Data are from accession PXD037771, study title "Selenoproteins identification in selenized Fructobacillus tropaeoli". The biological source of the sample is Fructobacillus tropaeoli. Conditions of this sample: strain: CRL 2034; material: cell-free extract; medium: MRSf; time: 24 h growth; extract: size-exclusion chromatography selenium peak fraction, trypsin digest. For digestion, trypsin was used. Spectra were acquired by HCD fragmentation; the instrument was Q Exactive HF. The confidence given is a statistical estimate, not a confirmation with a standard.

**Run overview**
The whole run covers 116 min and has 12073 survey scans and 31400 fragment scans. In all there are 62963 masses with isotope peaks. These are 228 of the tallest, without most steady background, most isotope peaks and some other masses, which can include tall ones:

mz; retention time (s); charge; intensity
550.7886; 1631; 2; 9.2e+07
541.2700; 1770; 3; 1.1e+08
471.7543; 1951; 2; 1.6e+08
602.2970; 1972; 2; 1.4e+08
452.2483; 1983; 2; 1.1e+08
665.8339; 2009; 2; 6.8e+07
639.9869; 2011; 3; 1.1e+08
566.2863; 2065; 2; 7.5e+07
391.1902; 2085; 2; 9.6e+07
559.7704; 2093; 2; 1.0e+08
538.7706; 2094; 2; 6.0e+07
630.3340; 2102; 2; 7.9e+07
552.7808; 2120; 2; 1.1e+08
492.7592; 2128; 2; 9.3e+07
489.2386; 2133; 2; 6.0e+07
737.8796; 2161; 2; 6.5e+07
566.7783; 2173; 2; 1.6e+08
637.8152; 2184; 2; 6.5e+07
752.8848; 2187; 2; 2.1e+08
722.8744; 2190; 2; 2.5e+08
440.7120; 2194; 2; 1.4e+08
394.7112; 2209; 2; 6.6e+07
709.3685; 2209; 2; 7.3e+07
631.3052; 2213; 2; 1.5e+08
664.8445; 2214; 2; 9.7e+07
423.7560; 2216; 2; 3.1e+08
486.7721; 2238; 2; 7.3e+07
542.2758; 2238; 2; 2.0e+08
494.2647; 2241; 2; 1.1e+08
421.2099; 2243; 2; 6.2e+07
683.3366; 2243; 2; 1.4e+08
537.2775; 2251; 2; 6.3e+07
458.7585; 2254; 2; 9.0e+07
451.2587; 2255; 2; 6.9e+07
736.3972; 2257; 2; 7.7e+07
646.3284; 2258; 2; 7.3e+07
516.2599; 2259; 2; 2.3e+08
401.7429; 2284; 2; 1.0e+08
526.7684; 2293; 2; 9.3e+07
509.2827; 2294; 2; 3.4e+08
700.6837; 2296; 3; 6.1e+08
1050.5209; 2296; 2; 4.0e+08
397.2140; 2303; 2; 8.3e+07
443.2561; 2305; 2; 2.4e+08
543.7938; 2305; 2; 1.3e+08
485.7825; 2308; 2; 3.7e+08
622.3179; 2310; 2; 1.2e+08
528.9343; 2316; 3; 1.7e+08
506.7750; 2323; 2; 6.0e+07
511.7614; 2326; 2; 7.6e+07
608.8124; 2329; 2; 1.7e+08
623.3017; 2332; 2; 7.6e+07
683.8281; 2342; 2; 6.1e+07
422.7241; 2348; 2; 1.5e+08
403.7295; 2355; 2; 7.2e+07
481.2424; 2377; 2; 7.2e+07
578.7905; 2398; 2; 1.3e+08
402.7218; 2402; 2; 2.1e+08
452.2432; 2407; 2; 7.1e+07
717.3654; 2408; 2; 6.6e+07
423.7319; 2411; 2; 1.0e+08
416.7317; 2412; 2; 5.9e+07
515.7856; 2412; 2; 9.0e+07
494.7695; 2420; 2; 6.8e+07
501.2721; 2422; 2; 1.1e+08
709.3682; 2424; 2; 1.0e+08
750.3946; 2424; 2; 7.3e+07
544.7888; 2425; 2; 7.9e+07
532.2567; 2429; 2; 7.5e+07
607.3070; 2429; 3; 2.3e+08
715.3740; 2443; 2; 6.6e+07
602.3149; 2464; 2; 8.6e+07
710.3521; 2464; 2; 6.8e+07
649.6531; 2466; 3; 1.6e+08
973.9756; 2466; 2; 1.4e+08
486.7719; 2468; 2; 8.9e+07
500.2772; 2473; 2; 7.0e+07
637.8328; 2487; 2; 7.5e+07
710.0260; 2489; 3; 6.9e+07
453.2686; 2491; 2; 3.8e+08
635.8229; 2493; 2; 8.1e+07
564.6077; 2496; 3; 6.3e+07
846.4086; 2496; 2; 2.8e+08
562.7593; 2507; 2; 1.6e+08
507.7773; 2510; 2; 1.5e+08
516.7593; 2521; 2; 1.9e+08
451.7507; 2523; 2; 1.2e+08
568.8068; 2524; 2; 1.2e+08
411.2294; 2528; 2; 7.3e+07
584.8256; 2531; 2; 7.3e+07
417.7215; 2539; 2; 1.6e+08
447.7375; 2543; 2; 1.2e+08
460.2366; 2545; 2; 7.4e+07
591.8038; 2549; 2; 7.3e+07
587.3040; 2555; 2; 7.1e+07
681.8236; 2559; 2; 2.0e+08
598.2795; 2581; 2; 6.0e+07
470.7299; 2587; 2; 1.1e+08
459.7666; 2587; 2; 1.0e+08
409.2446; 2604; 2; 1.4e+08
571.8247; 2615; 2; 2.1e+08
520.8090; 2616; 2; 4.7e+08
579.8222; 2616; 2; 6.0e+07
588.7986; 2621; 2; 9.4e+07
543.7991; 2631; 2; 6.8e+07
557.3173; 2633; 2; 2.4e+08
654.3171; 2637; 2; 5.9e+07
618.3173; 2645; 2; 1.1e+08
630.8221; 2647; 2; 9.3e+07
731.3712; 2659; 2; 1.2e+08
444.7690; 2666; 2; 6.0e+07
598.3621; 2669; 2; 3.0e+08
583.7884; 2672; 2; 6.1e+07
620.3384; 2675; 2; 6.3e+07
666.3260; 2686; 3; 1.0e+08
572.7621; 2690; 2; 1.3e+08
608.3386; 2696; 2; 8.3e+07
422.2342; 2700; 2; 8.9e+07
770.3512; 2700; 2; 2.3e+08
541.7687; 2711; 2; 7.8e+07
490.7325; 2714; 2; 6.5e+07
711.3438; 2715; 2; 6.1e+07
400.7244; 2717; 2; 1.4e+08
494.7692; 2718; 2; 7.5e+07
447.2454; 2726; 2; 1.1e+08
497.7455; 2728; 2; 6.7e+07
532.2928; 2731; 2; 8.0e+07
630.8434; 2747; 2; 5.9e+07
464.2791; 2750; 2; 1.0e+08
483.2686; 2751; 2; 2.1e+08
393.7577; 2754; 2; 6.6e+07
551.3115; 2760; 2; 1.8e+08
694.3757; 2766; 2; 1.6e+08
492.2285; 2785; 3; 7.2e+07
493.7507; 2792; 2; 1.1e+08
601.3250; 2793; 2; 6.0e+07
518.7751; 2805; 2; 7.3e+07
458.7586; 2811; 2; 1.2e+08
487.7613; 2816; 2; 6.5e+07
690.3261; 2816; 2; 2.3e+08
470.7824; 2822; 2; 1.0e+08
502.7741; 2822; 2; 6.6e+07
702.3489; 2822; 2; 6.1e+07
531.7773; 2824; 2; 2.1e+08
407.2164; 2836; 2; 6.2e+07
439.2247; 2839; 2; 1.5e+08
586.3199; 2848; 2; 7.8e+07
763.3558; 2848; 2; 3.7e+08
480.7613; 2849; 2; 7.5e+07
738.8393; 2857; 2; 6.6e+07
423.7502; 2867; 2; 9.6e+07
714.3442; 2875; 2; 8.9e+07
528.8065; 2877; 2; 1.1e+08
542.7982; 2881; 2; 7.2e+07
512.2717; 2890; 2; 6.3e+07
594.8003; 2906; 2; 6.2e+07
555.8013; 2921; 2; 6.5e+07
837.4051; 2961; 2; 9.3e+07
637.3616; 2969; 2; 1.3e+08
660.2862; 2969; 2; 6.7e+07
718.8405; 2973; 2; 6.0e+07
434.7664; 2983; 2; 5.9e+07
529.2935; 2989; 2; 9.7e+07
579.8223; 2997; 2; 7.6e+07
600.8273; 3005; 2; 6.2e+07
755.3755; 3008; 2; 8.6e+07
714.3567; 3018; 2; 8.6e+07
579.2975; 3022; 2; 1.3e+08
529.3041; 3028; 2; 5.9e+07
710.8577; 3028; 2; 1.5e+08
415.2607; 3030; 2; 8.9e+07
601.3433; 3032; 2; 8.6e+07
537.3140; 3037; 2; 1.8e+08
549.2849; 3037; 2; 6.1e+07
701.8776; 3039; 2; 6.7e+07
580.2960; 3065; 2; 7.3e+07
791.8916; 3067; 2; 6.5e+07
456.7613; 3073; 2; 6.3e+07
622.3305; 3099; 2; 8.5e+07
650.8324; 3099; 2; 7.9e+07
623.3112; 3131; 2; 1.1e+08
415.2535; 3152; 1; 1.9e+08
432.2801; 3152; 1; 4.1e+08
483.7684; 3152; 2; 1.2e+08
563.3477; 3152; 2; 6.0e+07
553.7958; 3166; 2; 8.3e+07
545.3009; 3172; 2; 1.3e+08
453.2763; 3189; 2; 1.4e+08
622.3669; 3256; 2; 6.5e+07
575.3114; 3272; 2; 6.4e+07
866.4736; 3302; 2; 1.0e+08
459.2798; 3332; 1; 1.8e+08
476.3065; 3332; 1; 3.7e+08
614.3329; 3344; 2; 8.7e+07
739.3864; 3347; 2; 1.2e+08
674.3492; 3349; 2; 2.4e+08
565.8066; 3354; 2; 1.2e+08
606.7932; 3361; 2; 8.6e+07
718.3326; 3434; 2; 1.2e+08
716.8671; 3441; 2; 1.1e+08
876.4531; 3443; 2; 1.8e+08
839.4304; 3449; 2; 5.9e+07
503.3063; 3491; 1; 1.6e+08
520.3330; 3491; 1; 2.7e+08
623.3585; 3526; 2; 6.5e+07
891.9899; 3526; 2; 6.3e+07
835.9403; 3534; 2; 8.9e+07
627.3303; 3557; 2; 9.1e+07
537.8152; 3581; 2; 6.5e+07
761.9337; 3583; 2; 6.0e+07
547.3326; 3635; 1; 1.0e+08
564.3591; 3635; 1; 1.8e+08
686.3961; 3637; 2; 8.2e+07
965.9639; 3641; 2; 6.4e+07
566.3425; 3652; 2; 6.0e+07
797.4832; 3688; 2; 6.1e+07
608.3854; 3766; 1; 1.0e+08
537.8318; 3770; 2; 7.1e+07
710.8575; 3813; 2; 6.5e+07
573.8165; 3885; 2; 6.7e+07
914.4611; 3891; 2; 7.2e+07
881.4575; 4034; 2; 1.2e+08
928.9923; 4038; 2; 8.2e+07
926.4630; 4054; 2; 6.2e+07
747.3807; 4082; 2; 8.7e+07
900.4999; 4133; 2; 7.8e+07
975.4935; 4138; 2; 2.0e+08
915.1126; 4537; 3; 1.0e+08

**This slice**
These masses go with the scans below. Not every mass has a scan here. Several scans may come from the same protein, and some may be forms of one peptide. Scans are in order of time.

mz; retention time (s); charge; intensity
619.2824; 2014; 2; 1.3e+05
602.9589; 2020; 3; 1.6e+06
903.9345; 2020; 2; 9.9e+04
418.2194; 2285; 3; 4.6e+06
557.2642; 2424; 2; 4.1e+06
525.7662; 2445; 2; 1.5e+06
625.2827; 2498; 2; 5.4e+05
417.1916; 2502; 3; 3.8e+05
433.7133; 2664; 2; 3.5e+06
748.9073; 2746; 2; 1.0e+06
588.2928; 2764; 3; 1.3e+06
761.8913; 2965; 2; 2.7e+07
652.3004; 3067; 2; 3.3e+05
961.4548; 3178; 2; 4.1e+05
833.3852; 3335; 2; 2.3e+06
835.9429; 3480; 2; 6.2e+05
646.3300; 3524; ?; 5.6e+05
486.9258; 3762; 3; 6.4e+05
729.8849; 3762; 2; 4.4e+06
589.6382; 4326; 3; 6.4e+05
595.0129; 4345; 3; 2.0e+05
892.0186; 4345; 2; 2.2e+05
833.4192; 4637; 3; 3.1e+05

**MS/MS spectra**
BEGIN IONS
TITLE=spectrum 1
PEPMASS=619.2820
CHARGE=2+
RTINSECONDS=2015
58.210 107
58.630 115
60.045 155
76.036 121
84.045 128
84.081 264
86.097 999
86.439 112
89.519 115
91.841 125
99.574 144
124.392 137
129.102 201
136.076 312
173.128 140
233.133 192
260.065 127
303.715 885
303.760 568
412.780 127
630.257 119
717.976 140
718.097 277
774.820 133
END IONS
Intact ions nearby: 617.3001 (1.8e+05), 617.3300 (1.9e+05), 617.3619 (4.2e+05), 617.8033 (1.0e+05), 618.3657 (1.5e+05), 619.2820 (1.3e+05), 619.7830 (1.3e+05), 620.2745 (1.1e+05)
Proposed sequence: not identified

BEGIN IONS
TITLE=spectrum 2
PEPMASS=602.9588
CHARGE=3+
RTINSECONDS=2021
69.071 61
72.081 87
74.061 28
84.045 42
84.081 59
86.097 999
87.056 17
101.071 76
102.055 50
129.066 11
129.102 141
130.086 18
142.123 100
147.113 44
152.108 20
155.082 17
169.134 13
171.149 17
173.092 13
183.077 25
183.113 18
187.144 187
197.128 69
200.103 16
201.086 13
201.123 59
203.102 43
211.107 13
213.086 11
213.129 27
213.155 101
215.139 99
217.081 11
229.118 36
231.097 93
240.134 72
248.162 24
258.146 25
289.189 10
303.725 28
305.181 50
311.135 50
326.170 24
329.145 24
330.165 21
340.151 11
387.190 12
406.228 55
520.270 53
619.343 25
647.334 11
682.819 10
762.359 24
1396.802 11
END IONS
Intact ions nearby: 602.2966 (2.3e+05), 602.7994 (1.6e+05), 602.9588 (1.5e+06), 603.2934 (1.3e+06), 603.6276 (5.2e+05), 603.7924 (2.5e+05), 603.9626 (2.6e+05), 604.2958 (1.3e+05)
Proposed sequence: ITEVEKEDDEVNTGTK 99%
Annotation: immonium V (72.081), y1^2 (74.061), immonium E-H2O (84.045), immonium K-NH3 (84.081), immonium L/I (86.097), immonium N (87.056), immonium E (102.055), y1-H2O (129.102), y1-NH3 (130.086), y1 (147.113), a2 (187.144), b2-H2O (197.128), int. EV-CO (201.123), int. TE-CO (203.102), int. EV-H2O (211.107), int. TE-H2O (213.086), b2 (215.139), int. EV (229.118), int. TE (231.097), int. EK-H2O (240.134), y2 (248.162), int. EK (258.146), y3 (305.181), b3-H2O (326.170), int. TEV (330.165), int. EKE (387.190), y4 (406.228), y5 (520.270), y6 (619.343), y12^2 (682.819)

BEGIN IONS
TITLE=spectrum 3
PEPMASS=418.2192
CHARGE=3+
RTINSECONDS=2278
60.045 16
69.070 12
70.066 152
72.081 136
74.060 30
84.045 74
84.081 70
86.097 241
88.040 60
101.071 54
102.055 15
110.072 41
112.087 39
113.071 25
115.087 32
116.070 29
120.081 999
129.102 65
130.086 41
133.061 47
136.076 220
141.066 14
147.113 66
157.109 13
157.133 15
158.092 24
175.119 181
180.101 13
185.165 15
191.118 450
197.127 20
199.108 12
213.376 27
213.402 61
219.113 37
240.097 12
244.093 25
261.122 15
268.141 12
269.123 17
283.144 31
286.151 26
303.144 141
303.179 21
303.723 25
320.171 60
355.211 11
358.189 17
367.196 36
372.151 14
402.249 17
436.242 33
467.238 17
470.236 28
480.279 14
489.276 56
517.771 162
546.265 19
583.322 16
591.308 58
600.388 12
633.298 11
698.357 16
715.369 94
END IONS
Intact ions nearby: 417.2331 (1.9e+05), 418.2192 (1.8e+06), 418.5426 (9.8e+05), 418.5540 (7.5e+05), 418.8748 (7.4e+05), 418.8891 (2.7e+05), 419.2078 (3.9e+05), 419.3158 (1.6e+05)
Proposed sequence: AFYRPESVQR 99%
Annotation: immonium S (60.045), immonium P (70.066), immonium V (72.081), immonium E-H2O (84.045), immonium Q (101.071), immonium E (102.055), immonium R-NH3 (112.087), immonium F (120.081), immonium Y (136.076), y1-H2O (157.109), y1-NH3 (158.092), y1 (175.119), a2 (191.118), b2 (219.113), y2-NH3 (286.151), y2 (303.179), int. YR (320.171), y6^2 (358.189), y3 (402.249), y7^2 (436.242), int. FYR (467.238), y4 (489.276), y8^2 (517.771), int. YRPE (546.265), y9^2 (591.308), y6-NH3 (698.357), y6 (715.369)
Probably mixed in: DQQLADLDHAK (3+), giving y1 (147.113), b2 (244.093), y3 (355.211), b3 (372.151), y4 (470.236), y5 (583.322)

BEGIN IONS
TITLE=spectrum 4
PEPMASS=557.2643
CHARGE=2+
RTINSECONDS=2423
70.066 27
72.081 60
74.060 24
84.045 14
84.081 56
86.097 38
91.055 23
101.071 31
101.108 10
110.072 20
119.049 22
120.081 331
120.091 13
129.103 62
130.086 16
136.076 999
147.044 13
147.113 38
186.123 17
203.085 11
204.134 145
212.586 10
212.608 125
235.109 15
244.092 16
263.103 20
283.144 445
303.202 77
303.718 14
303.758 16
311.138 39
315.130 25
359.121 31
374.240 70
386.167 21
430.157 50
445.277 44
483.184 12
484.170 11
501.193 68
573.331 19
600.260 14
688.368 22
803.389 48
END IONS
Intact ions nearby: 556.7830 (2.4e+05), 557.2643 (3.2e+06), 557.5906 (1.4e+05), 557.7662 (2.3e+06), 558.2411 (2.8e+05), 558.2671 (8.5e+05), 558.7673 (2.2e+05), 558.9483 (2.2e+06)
Proposed sequence: YFDDQAAVGK 99%
Annotation: immonium V (72.081), immonium Q-NH3 (84.045), immonium K-NH3 (84.081), immonium Q (101.071), immonium K (101.108), immonium F (120.081), y1-H2O (129.103), y1-NH3 (130.086), immonium Y (136.076), y1 (147.113), y2-H2O (186.123), y2 (204.134), int. FD-CO (235.109), int. DQ (244.092), int. FD (263.103), a2 (283.144), y3 (303.202), b2 (311.138), int. DQA (315.130), int. DDQ (359.121), y4 (374.240), int. DQAA (386.167), int. DDQA (430.157), y5 (445.277), y6 (573.331), y7 (688.368), y8 (803.389)

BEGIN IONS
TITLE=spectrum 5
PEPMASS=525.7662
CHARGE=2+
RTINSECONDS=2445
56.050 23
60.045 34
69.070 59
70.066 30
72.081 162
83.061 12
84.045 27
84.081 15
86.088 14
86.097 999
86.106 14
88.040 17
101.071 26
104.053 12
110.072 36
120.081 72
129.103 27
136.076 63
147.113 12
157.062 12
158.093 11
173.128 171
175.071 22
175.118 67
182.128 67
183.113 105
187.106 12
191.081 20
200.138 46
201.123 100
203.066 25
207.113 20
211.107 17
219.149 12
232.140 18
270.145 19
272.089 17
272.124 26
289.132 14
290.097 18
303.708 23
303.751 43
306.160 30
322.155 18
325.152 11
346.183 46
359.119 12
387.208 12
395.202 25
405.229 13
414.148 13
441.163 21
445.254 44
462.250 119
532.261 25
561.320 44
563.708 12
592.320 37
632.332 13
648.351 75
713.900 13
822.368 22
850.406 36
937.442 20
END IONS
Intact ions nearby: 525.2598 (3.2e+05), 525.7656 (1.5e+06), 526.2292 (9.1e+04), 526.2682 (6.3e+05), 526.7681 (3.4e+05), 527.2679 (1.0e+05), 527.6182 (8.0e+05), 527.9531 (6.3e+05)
Proposed sequence: ISSDSVGVMR 99%
Annotation: immonium S (60.045), immonium V (72.081), immonium L/I (86.097), immonium D (88.040), immonium M (104.053), int. SS-H2O (157.062), y1-NH3 (158.093), a2 (173.128), int. SS (175.071), y1 (175.118), b2-H2O (183.113), int. SV (187.106), b2 (201.123), int. SD (203.066), b3-H2O (270.145), int. SSD-H2O (272.089), y2-NH3 (289.132), int. SSD (290.097), y2 (306.160), int. VGVM (387.208), y3 (405.229), y4 (462.250), y5 (561.320), y6 (648.351), y8 (850.406), y9 (937.442)

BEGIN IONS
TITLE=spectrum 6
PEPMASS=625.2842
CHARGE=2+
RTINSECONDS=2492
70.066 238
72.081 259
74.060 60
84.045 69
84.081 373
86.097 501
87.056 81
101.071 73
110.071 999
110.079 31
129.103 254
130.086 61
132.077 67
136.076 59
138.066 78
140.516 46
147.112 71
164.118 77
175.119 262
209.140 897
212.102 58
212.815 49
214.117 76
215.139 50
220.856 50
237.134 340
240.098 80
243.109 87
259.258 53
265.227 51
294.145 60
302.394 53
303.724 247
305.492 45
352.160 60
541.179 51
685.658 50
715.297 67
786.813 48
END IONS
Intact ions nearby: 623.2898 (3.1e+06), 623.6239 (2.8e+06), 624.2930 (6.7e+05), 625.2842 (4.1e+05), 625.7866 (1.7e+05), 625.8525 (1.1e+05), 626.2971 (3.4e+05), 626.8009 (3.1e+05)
Proposed sequence: HVDFSYNPDR 85%
Annotation: immonium P (70.066), immonium V (72.081), immonium N (87.056), immonium H (110.071), immonium Y (136.076), y1 (175.119), a2 (209.140), int. NP (212.102), b2 (237.134), b3 (352.160)

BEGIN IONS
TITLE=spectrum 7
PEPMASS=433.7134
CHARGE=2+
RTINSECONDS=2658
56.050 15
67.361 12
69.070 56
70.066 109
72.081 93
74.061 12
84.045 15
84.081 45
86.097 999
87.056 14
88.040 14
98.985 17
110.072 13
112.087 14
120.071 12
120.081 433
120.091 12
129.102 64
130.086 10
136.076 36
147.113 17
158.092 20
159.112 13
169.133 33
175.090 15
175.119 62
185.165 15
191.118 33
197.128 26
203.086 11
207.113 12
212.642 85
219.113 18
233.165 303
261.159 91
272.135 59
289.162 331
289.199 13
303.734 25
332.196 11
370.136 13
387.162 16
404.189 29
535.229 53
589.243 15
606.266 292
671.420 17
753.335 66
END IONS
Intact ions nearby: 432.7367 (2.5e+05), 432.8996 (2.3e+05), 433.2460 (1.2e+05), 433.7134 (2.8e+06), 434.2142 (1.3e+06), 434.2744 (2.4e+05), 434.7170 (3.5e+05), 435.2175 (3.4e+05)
Proposed sequence: IFAMDNR 99%
Annotation: immonium L/I (86.097), immonium N (87.056), immonium D (88.040), immonium R-NH3 (112.087), immonium F (120.081), y1-NH3 (158.092), int. AM-CO (175.090), y1 (175.119), int. FA-CO (191.118), int. AM (203.086), int. FA (219.113), a2 (233.165), b2 (261.159), y2-NH3 (272.135), y2 (289.162), b3 (332.196), y3-NH3 (387.162), y3 (404.189), y4 (535.229), y5-NH3 (589.243), y5 (606.266), y6 (753.335)

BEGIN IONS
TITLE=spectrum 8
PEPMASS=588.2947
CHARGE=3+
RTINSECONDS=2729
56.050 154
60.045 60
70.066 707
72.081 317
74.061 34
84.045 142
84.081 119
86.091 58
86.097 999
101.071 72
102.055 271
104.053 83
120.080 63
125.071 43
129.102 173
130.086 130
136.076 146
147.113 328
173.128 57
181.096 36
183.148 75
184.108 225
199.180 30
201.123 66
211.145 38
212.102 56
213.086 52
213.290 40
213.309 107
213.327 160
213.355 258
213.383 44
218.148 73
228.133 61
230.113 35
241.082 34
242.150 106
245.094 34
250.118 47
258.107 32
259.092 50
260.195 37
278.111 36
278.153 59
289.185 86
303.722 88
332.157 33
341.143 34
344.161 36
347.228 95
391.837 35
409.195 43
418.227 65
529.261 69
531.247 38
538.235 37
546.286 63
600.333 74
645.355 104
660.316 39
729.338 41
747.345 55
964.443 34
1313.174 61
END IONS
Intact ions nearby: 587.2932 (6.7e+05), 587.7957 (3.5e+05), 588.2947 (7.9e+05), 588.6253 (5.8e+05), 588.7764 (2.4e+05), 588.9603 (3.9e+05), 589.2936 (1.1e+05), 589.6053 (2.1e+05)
Proposed sequence: YGRPDASLEEVQEAAK 99%
Annotation: immonium S (60.045), immonium P (70.066), immonium V (72.081), y1^2 (74.061), immonium E-H2O (84.045), immonium K-NH3 (84.081), immonium L/I (86.097), immonium Q (101.071), immonium E (102.055), y1-H2O (129.102), y1-NH3 (130.086), immonium Y (136.076), y1 (147.113), y2-NH3 (201.123), int. PD (213.086), y2 (218.148), int. VQ (228.133), int. QE-CO (230.113), int. EE-H2O (241.082), int. QE (258.107), int. EE (259.092), y3 (289.185), y4 (418.227), y5-NH3 (529.261), y5 (546.286), y6 (645.355), b6 (660.316), b7-H2O (729.338), b7 (747.345)

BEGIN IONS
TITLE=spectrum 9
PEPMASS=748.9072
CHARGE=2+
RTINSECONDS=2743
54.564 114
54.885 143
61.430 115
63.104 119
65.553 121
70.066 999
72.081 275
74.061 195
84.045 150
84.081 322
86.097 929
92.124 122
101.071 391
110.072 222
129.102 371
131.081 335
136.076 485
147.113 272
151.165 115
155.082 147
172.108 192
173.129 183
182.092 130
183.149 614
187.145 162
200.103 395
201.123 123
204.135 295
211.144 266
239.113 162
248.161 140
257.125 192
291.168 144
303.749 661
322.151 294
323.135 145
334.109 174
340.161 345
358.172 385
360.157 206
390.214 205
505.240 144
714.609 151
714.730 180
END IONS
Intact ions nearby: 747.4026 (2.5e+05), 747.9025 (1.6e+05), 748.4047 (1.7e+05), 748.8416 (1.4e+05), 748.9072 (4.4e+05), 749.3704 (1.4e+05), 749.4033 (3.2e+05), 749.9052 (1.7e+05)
Proposed sequence: QAGTPIVGPSANLSGK 70%
Annotation: immonium P (70.066), immonium V (72.081), immonium T (74.061), immonium Q-NH3 (84.045), immonium K-NH3 (84.081), immonium L/I (86.097), a1 (101.071), y1-H2O (129.102), y1 (147.113), int. GP (155.082), a2 (172.108), int. LS-CO (173.129), b2-H2O (182.092), int. PI-CO (183.149), b2 (200.103), int. LS (201.123), y2 (204.135), int. PI (211.144), b3-H2O (239.113), b3 (257.125), y3 (291.168), b4-H2O (340.161), b4 (358.172)

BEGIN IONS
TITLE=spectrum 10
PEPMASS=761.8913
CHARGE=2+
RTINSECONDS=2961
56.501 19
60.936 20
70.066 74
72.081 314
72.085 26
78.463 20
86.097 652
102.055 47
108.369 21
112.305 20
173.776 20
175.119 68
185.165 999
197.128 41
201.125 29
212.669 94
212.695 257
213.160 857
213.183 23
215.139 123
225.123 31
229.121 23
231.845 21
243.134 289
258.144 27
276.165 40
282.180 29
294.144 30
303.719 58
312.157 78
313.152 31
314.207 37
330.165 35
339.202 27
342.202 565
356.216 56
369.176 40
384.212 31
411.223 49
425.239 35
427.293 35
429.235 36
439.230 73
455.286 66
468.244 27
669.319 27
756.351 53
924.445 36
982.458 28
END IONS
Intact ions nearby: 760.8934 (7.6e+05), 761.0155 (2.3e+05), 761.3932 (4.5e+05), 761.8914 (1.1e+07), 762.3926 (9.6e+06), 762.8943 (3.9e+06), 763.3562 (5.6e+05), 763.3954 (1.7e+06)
Proposed sequence: VIELSGPASTEYTR 99%
Annotation: immonium P (70.066), immonium V (72.081), immonium L/I (86.097), immonium E (102.055), y1 (175.119), a2 (185.165), int. LS (201.125), b2 (213.160), int. IE-CO (215.139), int. IE-H2O (225.123), int. IE (243.134), int. LSG (258.144), y2 (276.165), int. ELS-H2O (312.157), int. SGPA (313.152), a3 (314.207), int. ELS (330.165), b3 (342.202), int. IEL (356.216), a4 (427.293), y3 (439.230), b4 (455.286), y5 (669.319), y6 (756.351), y8 (924.445)

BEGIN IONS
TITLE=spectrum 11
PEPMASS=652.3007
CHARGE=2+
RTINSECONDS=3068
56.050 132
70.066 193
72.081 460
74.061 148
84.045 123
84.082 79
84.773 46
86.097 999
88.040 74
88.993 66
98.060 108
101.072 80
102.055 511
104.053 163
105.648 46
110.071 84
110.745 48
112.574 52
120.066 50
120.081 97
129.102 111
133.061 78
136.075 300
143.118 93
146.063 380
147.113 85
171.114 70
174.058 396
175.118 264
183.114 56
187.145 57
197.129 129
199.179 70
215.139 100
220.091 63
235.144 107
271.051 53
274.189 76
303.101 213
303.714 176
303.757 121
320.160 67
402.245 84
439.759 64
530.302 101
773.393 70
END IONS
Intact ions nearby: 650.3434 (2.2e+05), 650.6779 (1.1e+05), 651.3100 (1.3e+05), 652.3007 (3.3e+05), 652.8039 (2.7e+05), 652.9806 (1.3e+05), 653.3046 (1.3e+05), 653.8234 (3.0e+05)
Proposed sequence: (+42.01)-MELDNEQQVR 99%
Annotation: immonium V (72.081), immonium E-H2O (84.045), immonium L/I (86.097), immonium D (88.040), immonium Q (101.072), immonium E (102.055), immonium M (104.053), a1 (146.063), b1 (174.058), y1 (175.118), y2 (274.189), b2 (303.101), y3 (402.245), y4 (530.302), y6 (773.393)

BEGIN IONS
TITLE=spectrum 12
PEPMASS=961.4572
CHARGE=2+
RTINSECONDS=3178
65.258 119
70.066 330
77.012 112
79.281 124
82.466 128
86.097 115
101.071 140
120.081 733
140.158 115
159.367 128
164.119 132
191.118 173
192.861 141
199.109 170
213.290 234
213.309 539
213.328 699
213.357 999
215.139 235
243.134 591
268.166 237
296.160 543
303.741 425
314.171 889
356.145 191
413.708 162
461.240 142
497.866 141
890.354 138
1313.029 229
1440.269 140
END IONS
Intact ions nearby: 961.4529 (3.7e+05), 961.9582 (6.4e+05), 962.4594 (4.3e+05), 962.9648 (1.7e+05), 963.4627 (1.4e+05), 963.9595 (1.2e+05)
Proposed sequence: ELAFPEETTDSQLENAK 60%
Annotation: immonium P (70.066), immonium L/I (86.097), immonium Q (101.071), immonium F (120.081), a2 (215.139), b2 (243.134), b3-H2O (296.160), b3 (314.171), int. PEE (356.145), b4 (461.240)

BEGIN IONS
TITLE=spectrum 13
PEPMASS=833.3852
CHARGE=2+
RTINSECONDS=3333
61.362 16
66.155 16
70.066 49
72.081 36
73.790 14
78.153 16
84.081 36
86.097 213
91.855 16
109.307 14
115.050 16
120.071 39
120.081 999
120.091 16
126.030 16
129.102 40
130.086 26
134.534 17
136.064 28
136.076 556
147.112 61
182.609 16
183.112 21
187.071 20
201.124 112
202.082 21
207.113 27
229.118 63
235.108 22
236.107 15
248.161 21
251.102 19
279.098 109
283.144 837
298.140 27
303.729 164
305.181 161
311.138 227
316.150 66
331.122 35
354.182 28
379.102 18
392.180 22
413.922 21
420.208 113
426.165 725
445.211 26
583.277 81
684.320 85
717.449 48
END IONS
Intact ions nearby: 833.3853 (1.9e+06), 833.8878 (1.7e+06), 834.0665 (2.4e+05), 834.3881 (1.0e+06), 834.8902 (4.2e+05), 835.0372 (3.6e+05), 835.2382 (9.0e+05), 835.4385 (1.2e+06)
Proposed sequence: FYDLSGGEITYDGTK 99%
Annotation: immonium K-NH3 (84.081), immonium L/I (86.097), int. GG (115.050), immonium F (120.081), y1-H2O (129.102), y1-NH3 (130.086), immonium Y (136.076), y1 (147.112), int. LS-H2O (183.112), int. GE (187.071), int. LS (201.124), int. SGG (202.082), int. DL (229.118), y2 (248.161), int. YD-CO (251.102), int. YD (279.098), a2 (283.144), int. DLS-H2O (298.140), y3 (305.181), b2 (311.138), int. DLS (316.150), int. SGGE (331.122), int. YDL (392.180), y4 (420.208), b3 (426.165), y5 (583.277), y6 (684.320)

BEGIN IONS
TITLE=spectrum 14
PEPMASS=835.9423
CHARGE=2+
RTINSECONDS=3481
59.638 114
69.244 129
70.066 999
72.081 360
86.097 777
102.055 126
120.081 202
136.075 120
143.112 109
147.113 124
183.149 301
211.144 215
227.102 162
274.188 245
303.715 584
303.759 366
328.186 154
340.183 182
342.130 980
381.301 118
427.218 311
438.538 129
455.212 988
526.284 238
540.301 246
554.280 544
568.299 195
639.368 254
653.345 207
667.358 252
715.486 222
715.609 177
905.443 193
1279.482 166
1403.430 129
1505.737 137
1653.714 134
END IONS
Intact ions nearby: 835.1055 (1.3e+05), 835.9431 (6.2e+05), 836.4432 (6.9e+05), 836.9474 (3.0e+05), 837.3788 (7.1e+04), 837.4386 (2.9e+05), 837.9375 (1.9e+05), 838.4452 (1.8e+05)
Proposed sequence: LPEDLVVPYGGQEVR 99%
Annotation: immonium P (70.066), immonium V (72.081), immonium L/I (86.097), immonium E (102.055), immonium Y (136.075), a2 (183.149), b2 (211.144), int. PE (227.102), y2 (274.188), int. DLV (328.186), b3 (340.183), int. PED (342.130), a4 (427.218), b4 (455.212), a5 (540.301), int. PEDLV (554.280), b5 (568.299), a6 (639.368), int. PEDLVV (653.345), b6 (667.358), y8 (905.443)

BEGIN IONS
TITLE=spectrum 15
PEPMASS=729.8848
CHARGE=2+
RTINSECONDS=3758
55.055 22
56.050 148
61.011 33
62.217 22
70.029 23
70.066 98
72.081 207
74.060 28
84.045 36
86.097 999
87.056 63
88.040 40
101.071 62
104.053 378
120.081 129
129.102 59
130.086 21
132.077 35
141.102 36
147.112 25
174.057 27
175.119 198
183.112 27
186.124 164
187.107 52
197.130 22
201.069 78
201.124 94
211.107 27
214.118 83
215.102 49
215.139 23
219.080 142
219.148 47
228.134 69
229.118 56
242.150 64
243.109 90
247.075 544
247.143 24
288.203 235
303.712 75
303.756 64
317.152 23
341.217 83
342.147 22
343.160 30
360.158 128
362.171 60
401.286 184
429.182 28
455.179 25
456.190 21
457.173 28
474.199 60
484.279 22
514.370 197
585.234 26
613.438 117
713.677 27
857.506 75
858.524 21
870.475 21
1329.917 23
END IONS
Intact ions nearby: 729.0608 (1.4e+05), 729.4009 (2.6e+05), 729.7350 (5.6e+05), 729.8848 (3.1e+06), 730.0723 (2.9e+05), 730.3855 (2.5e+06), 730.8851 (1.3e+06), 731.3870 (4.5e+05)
Proposed sequence: MDLNQEDVLILR 99%
Annotation: immonium V (72.081), immonium E-H2O (84.045), immonium L/I (86.097), immonium N (87.056), immonium D (88.040), immonium Q (101.071), immonium M (104.053), y1 (175.119), int. DV-CO (187.107), int. DL-CO (201.124), int. DV (215.102), a2 (219.080), int. LN (228.134), int. DL (229.118), int. NQ (243.109), b2 (247.075), y2 (288.203), b3-H2O (342.147), int. DLN (343.160), b3 (360.158), y3 (401.286), b4-H2O (456.190), b4-NH3 (457.173), b4 (474.199), y8-H2O^2 (484.279), y4 (514.370), b5-NH3 (585.234), y5 (613.438), y7 (857.506)

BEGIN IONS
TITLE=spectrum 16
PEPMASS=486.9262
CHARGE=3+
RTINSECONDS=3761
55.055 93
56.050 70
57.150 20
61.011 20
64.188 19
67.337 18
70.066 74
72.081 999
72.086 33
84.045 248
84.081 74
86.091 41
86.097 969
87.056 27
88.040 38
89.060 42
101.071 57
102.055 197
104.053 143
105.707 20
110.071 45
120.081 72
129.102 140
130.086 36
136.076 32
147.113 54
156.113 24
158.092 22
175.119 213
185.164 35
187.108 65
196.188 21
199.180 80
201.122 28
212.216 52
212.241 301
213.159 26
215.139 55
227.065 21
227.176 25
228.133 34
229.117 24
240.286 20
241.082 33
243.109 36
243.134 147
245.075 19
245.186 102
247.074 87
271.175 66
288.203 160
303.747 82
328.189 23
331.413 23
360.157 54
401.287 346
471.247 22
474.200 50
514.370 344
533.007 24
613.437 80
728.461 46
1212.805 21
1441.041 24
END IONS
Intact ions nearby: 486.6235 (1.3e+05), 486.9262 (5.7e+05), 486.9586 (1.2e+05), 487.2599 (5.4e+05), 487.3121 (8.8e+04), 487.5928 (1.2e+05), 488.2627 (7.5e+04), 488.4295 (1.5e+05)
Same neutral mass as scan 15, in a different charge state and at about the same time. The peaks in common include scan 15's b2, b3, b4, y1, y2, y3, y4 and y5.
Proposed sequence: MDLNQEDVLILR 99%
Annotation: immonium V (72.081), immonium E-H2O (84.045), immonium L/I (86.097), immonium N (87.056), immonium D (88.040), immonium Q (101.071), immonium E (102.055), immonium M (104.053), y1-NH3 (158.092), y1 (175.119), int. VL-CO (185.164), int. LI-CO (199.180), int. DL-CO (201.122), int. VL (213.159), int. ED-H2O (227.065), int. LI (227.176), int. LN (228.133), int. DL (229.117), int. NQ (243.109), int. ED (245.075), b2 (247.074), y2-NH3 (271.175), y2 (288.203), int. DVL (328.189), b3 (360.157), y3 (401.287), b4 (474.200), y4 (514.370), y5 (613.437), y6 (728.461)

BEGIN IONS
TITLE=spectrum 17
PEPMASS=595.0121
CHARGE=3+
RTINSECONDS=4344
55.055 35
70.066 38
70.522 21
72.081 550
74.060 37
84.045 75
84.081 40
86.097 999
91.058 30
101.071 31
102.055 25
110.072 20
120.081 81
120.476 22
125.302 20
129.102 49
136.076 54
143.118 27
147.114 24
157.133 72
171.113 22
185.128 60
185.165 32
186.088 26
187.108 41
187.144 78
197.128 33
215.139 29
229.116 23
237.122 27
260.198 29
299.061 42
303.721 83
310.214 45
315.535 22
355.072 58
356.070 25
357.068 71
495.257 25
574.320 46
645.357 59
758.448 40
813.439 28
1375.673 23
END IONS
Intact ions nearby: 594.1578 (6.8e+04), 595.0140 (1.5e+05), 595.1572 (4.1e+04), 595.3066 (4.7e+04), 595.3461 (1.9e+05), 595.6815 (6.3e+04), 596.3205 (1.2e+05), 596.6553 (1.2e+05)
Proposed sequence: ITLIDEQLVLAANELK 90%
Annotation: immonium V (72.081), y1^2 (74.060), immonium E-H2O (84.045), immonium K-NH3 (84.081), immonium L/I (86.097), immonium Q (101.071), immonium E (102.055), y1-H2O (129.102), y1 (147.114), int. LA-CO (157.133), int. LA (185.128), int. AN (186.088), a2 (187.144), b2-H2O (197.128), b2 (215.139), y2 (260.198), b3-H2O (310.214), y5 (574.320), y6 (645.357), y7 (758.448), b7 (813.439)

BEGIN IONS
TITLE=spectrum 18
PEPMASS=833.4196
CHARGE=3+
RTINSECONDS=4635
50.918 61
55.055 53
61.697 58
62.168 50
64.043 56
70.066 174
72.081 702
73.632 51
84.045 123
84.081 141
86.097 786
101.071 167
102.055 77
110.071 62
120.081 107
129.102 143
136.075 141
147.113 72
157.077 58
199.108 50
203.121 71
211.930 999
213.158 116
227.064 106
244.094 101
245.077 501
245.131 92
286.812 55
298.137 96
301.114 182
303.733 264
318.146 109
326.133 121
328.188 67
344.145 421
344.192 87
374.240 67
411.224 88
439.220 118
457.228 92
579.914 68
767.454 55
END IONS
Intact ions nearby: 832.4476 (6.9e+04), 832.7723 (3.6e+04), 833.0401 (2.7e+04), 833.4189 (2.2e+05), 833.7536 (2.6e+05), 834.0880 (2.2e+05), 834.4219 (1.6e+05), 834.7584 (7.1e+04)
Proposed sequence: EDVLMVGDQMLTDVWAAHLAGVK 60%
Annotation: immonium V (72.081), immonium E-H2O (84.045), immonium K-NH3 (84.081), immonium L/I (86.097), immonium Q (101.071), a1 (102.055), immonium H (110.071), y1-H2O (129.102), y1 (147.113), int. VL (213.158), b2-H2O (227.064), int. DQ (244.094), b2 (245.077), int. LM (245.131), int. GDQ (301.114), b3-H2O (326.133), int. DVL (328.188), b3 (344.145), y4 (374.240), b4-H2O (439.220), b4 (457.228)

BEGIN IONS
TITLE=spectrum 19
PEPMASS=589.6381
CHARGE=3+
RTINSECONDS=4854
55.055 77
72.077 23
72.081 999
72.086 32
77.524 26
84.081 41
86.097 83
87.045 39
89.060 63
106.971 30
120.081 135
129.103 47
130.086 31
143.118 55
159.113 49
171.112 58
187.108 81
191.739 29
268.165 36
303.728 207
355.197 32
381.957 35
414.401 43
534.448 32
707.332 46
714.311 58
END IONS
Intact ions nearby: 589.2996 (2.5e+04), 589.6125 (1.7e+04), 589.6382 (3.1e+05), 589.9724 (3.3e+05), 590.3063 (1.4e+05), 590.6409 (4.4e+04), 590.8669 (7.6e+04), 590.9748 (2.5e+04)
Proposed sequence: unknown

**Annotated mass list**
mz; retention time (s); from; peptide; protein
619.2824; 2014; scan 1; unlabelled; -
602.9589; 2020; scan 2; ITEVEKEDDEVNTGTK; ATPase and permease component (MdlB) (A0ABM9MZV5)
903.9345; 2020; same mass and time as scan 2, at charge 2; ITEVEKEDDEVNTGTK; ATPase and permease component (MdlB) (A0ABM9MZV5)
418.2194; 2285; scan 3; AFYRPESVQR; HD superfamily (YhaM) (A0ABN9YP78)
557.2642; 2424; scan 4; YFDDQAAVGK; a variant or close relative of Threonylcarbamoyl-AMP synthase (A0ABN9YR93)
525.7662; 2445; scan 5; ISSDSVGVMR; ATPase and permease component (MdlB) (A0ABM9MZV5)
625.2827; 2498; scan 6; HVDFSYNPDR; ATPase and permease component (MdlB) (A0ABM9MZV5)
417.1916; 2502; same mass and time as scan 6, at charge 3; HVDFSYNPDR; ATPase and permease component (MdlB) (A0ABM9MZV5)
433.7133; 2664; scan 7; IFAMDNR; HD superfamily (YhaM) (A0ABN9YP78)
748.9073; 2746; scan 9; QAGTPIVGPSANLSGK (uncertain); Threonylcarbamoyl-AMP synthase (A0ABN9YR93), if the peptide is right
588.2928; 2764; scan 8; YGRPDASLEEVQEAAK; ATPase and permease component (MdlB) (A0ABM9MZV5)
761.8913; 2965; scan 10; VIELSGPASTEYTR; HD superfamily (YhaM) (A0ABN9YP78)
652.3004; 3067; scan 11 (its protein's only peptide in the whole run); (+42.01)-MELDNEQQVR; Magnesium transporter MgtE (A0ABN9YMZ9) (rests on one peptide)
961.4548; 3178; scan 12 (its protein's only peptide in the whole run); ELAFPEETTDSQLENAK (uncertain); All-alpha NTP-PPase family (RdgB) (A0ABN9YSV9), if the peptide is right (rests on one peptide)
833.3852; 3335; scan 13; FYDLSGGEITYDGTK; ATPase and permease component (MdlB) (A0ABM9MZV5)
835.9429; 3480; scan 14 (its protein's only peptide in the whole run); LPEDLVVPYGGQEVR; Acyl-ACP thioesterase (FatA) (A0ABM9MVM8) (rests on one peptide)
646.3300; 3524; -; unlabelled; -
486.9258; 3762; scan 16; MDLNQEDVLILR; HD superfamily (YhaM) (A0ABN9YP78)
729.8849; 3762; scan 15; MDLNQEDVLILR; HD superfamily (YhaM) (A0ABN9YP78)
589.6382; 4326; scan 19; unlabelled; -
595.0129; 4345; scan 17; ITLIDEQLVLAANELK; HD superfamily (YhaM) (A0ABN9YP78)
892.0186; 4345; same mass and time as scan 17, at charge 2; ITLIDEQLVLAANELK; HD superfamily (YhaM) (A0ABN9YP78)
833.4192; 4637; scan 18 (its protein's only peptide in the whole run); EDVLMVGDQMLTDVWAAHLAGVK (uncertain); HAD superfamily (YqeG) (A0A3F3H1X1), if the peptide is right (rests on one peptide)

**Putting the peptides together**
- Scans 2, 5, 6, 8 and 13: 5 peptides of ATPase and permease component (MdlB) (R53137_KAKDMLNK_01354, A0ABM9MZV5). These scans cover residues 97-106, 327-342, 355-364, 400-414 and 447-462 of its 590 residues.
- Scans 3, 7, 10, 15, 16 and 17: 5 peptides of HD superfamily (YhaM) (R53137_KAKDMLNK_00578, A0ABN9YP78). These scans cover residues 198-211, 219-246 and 301-317 of its 346 residues.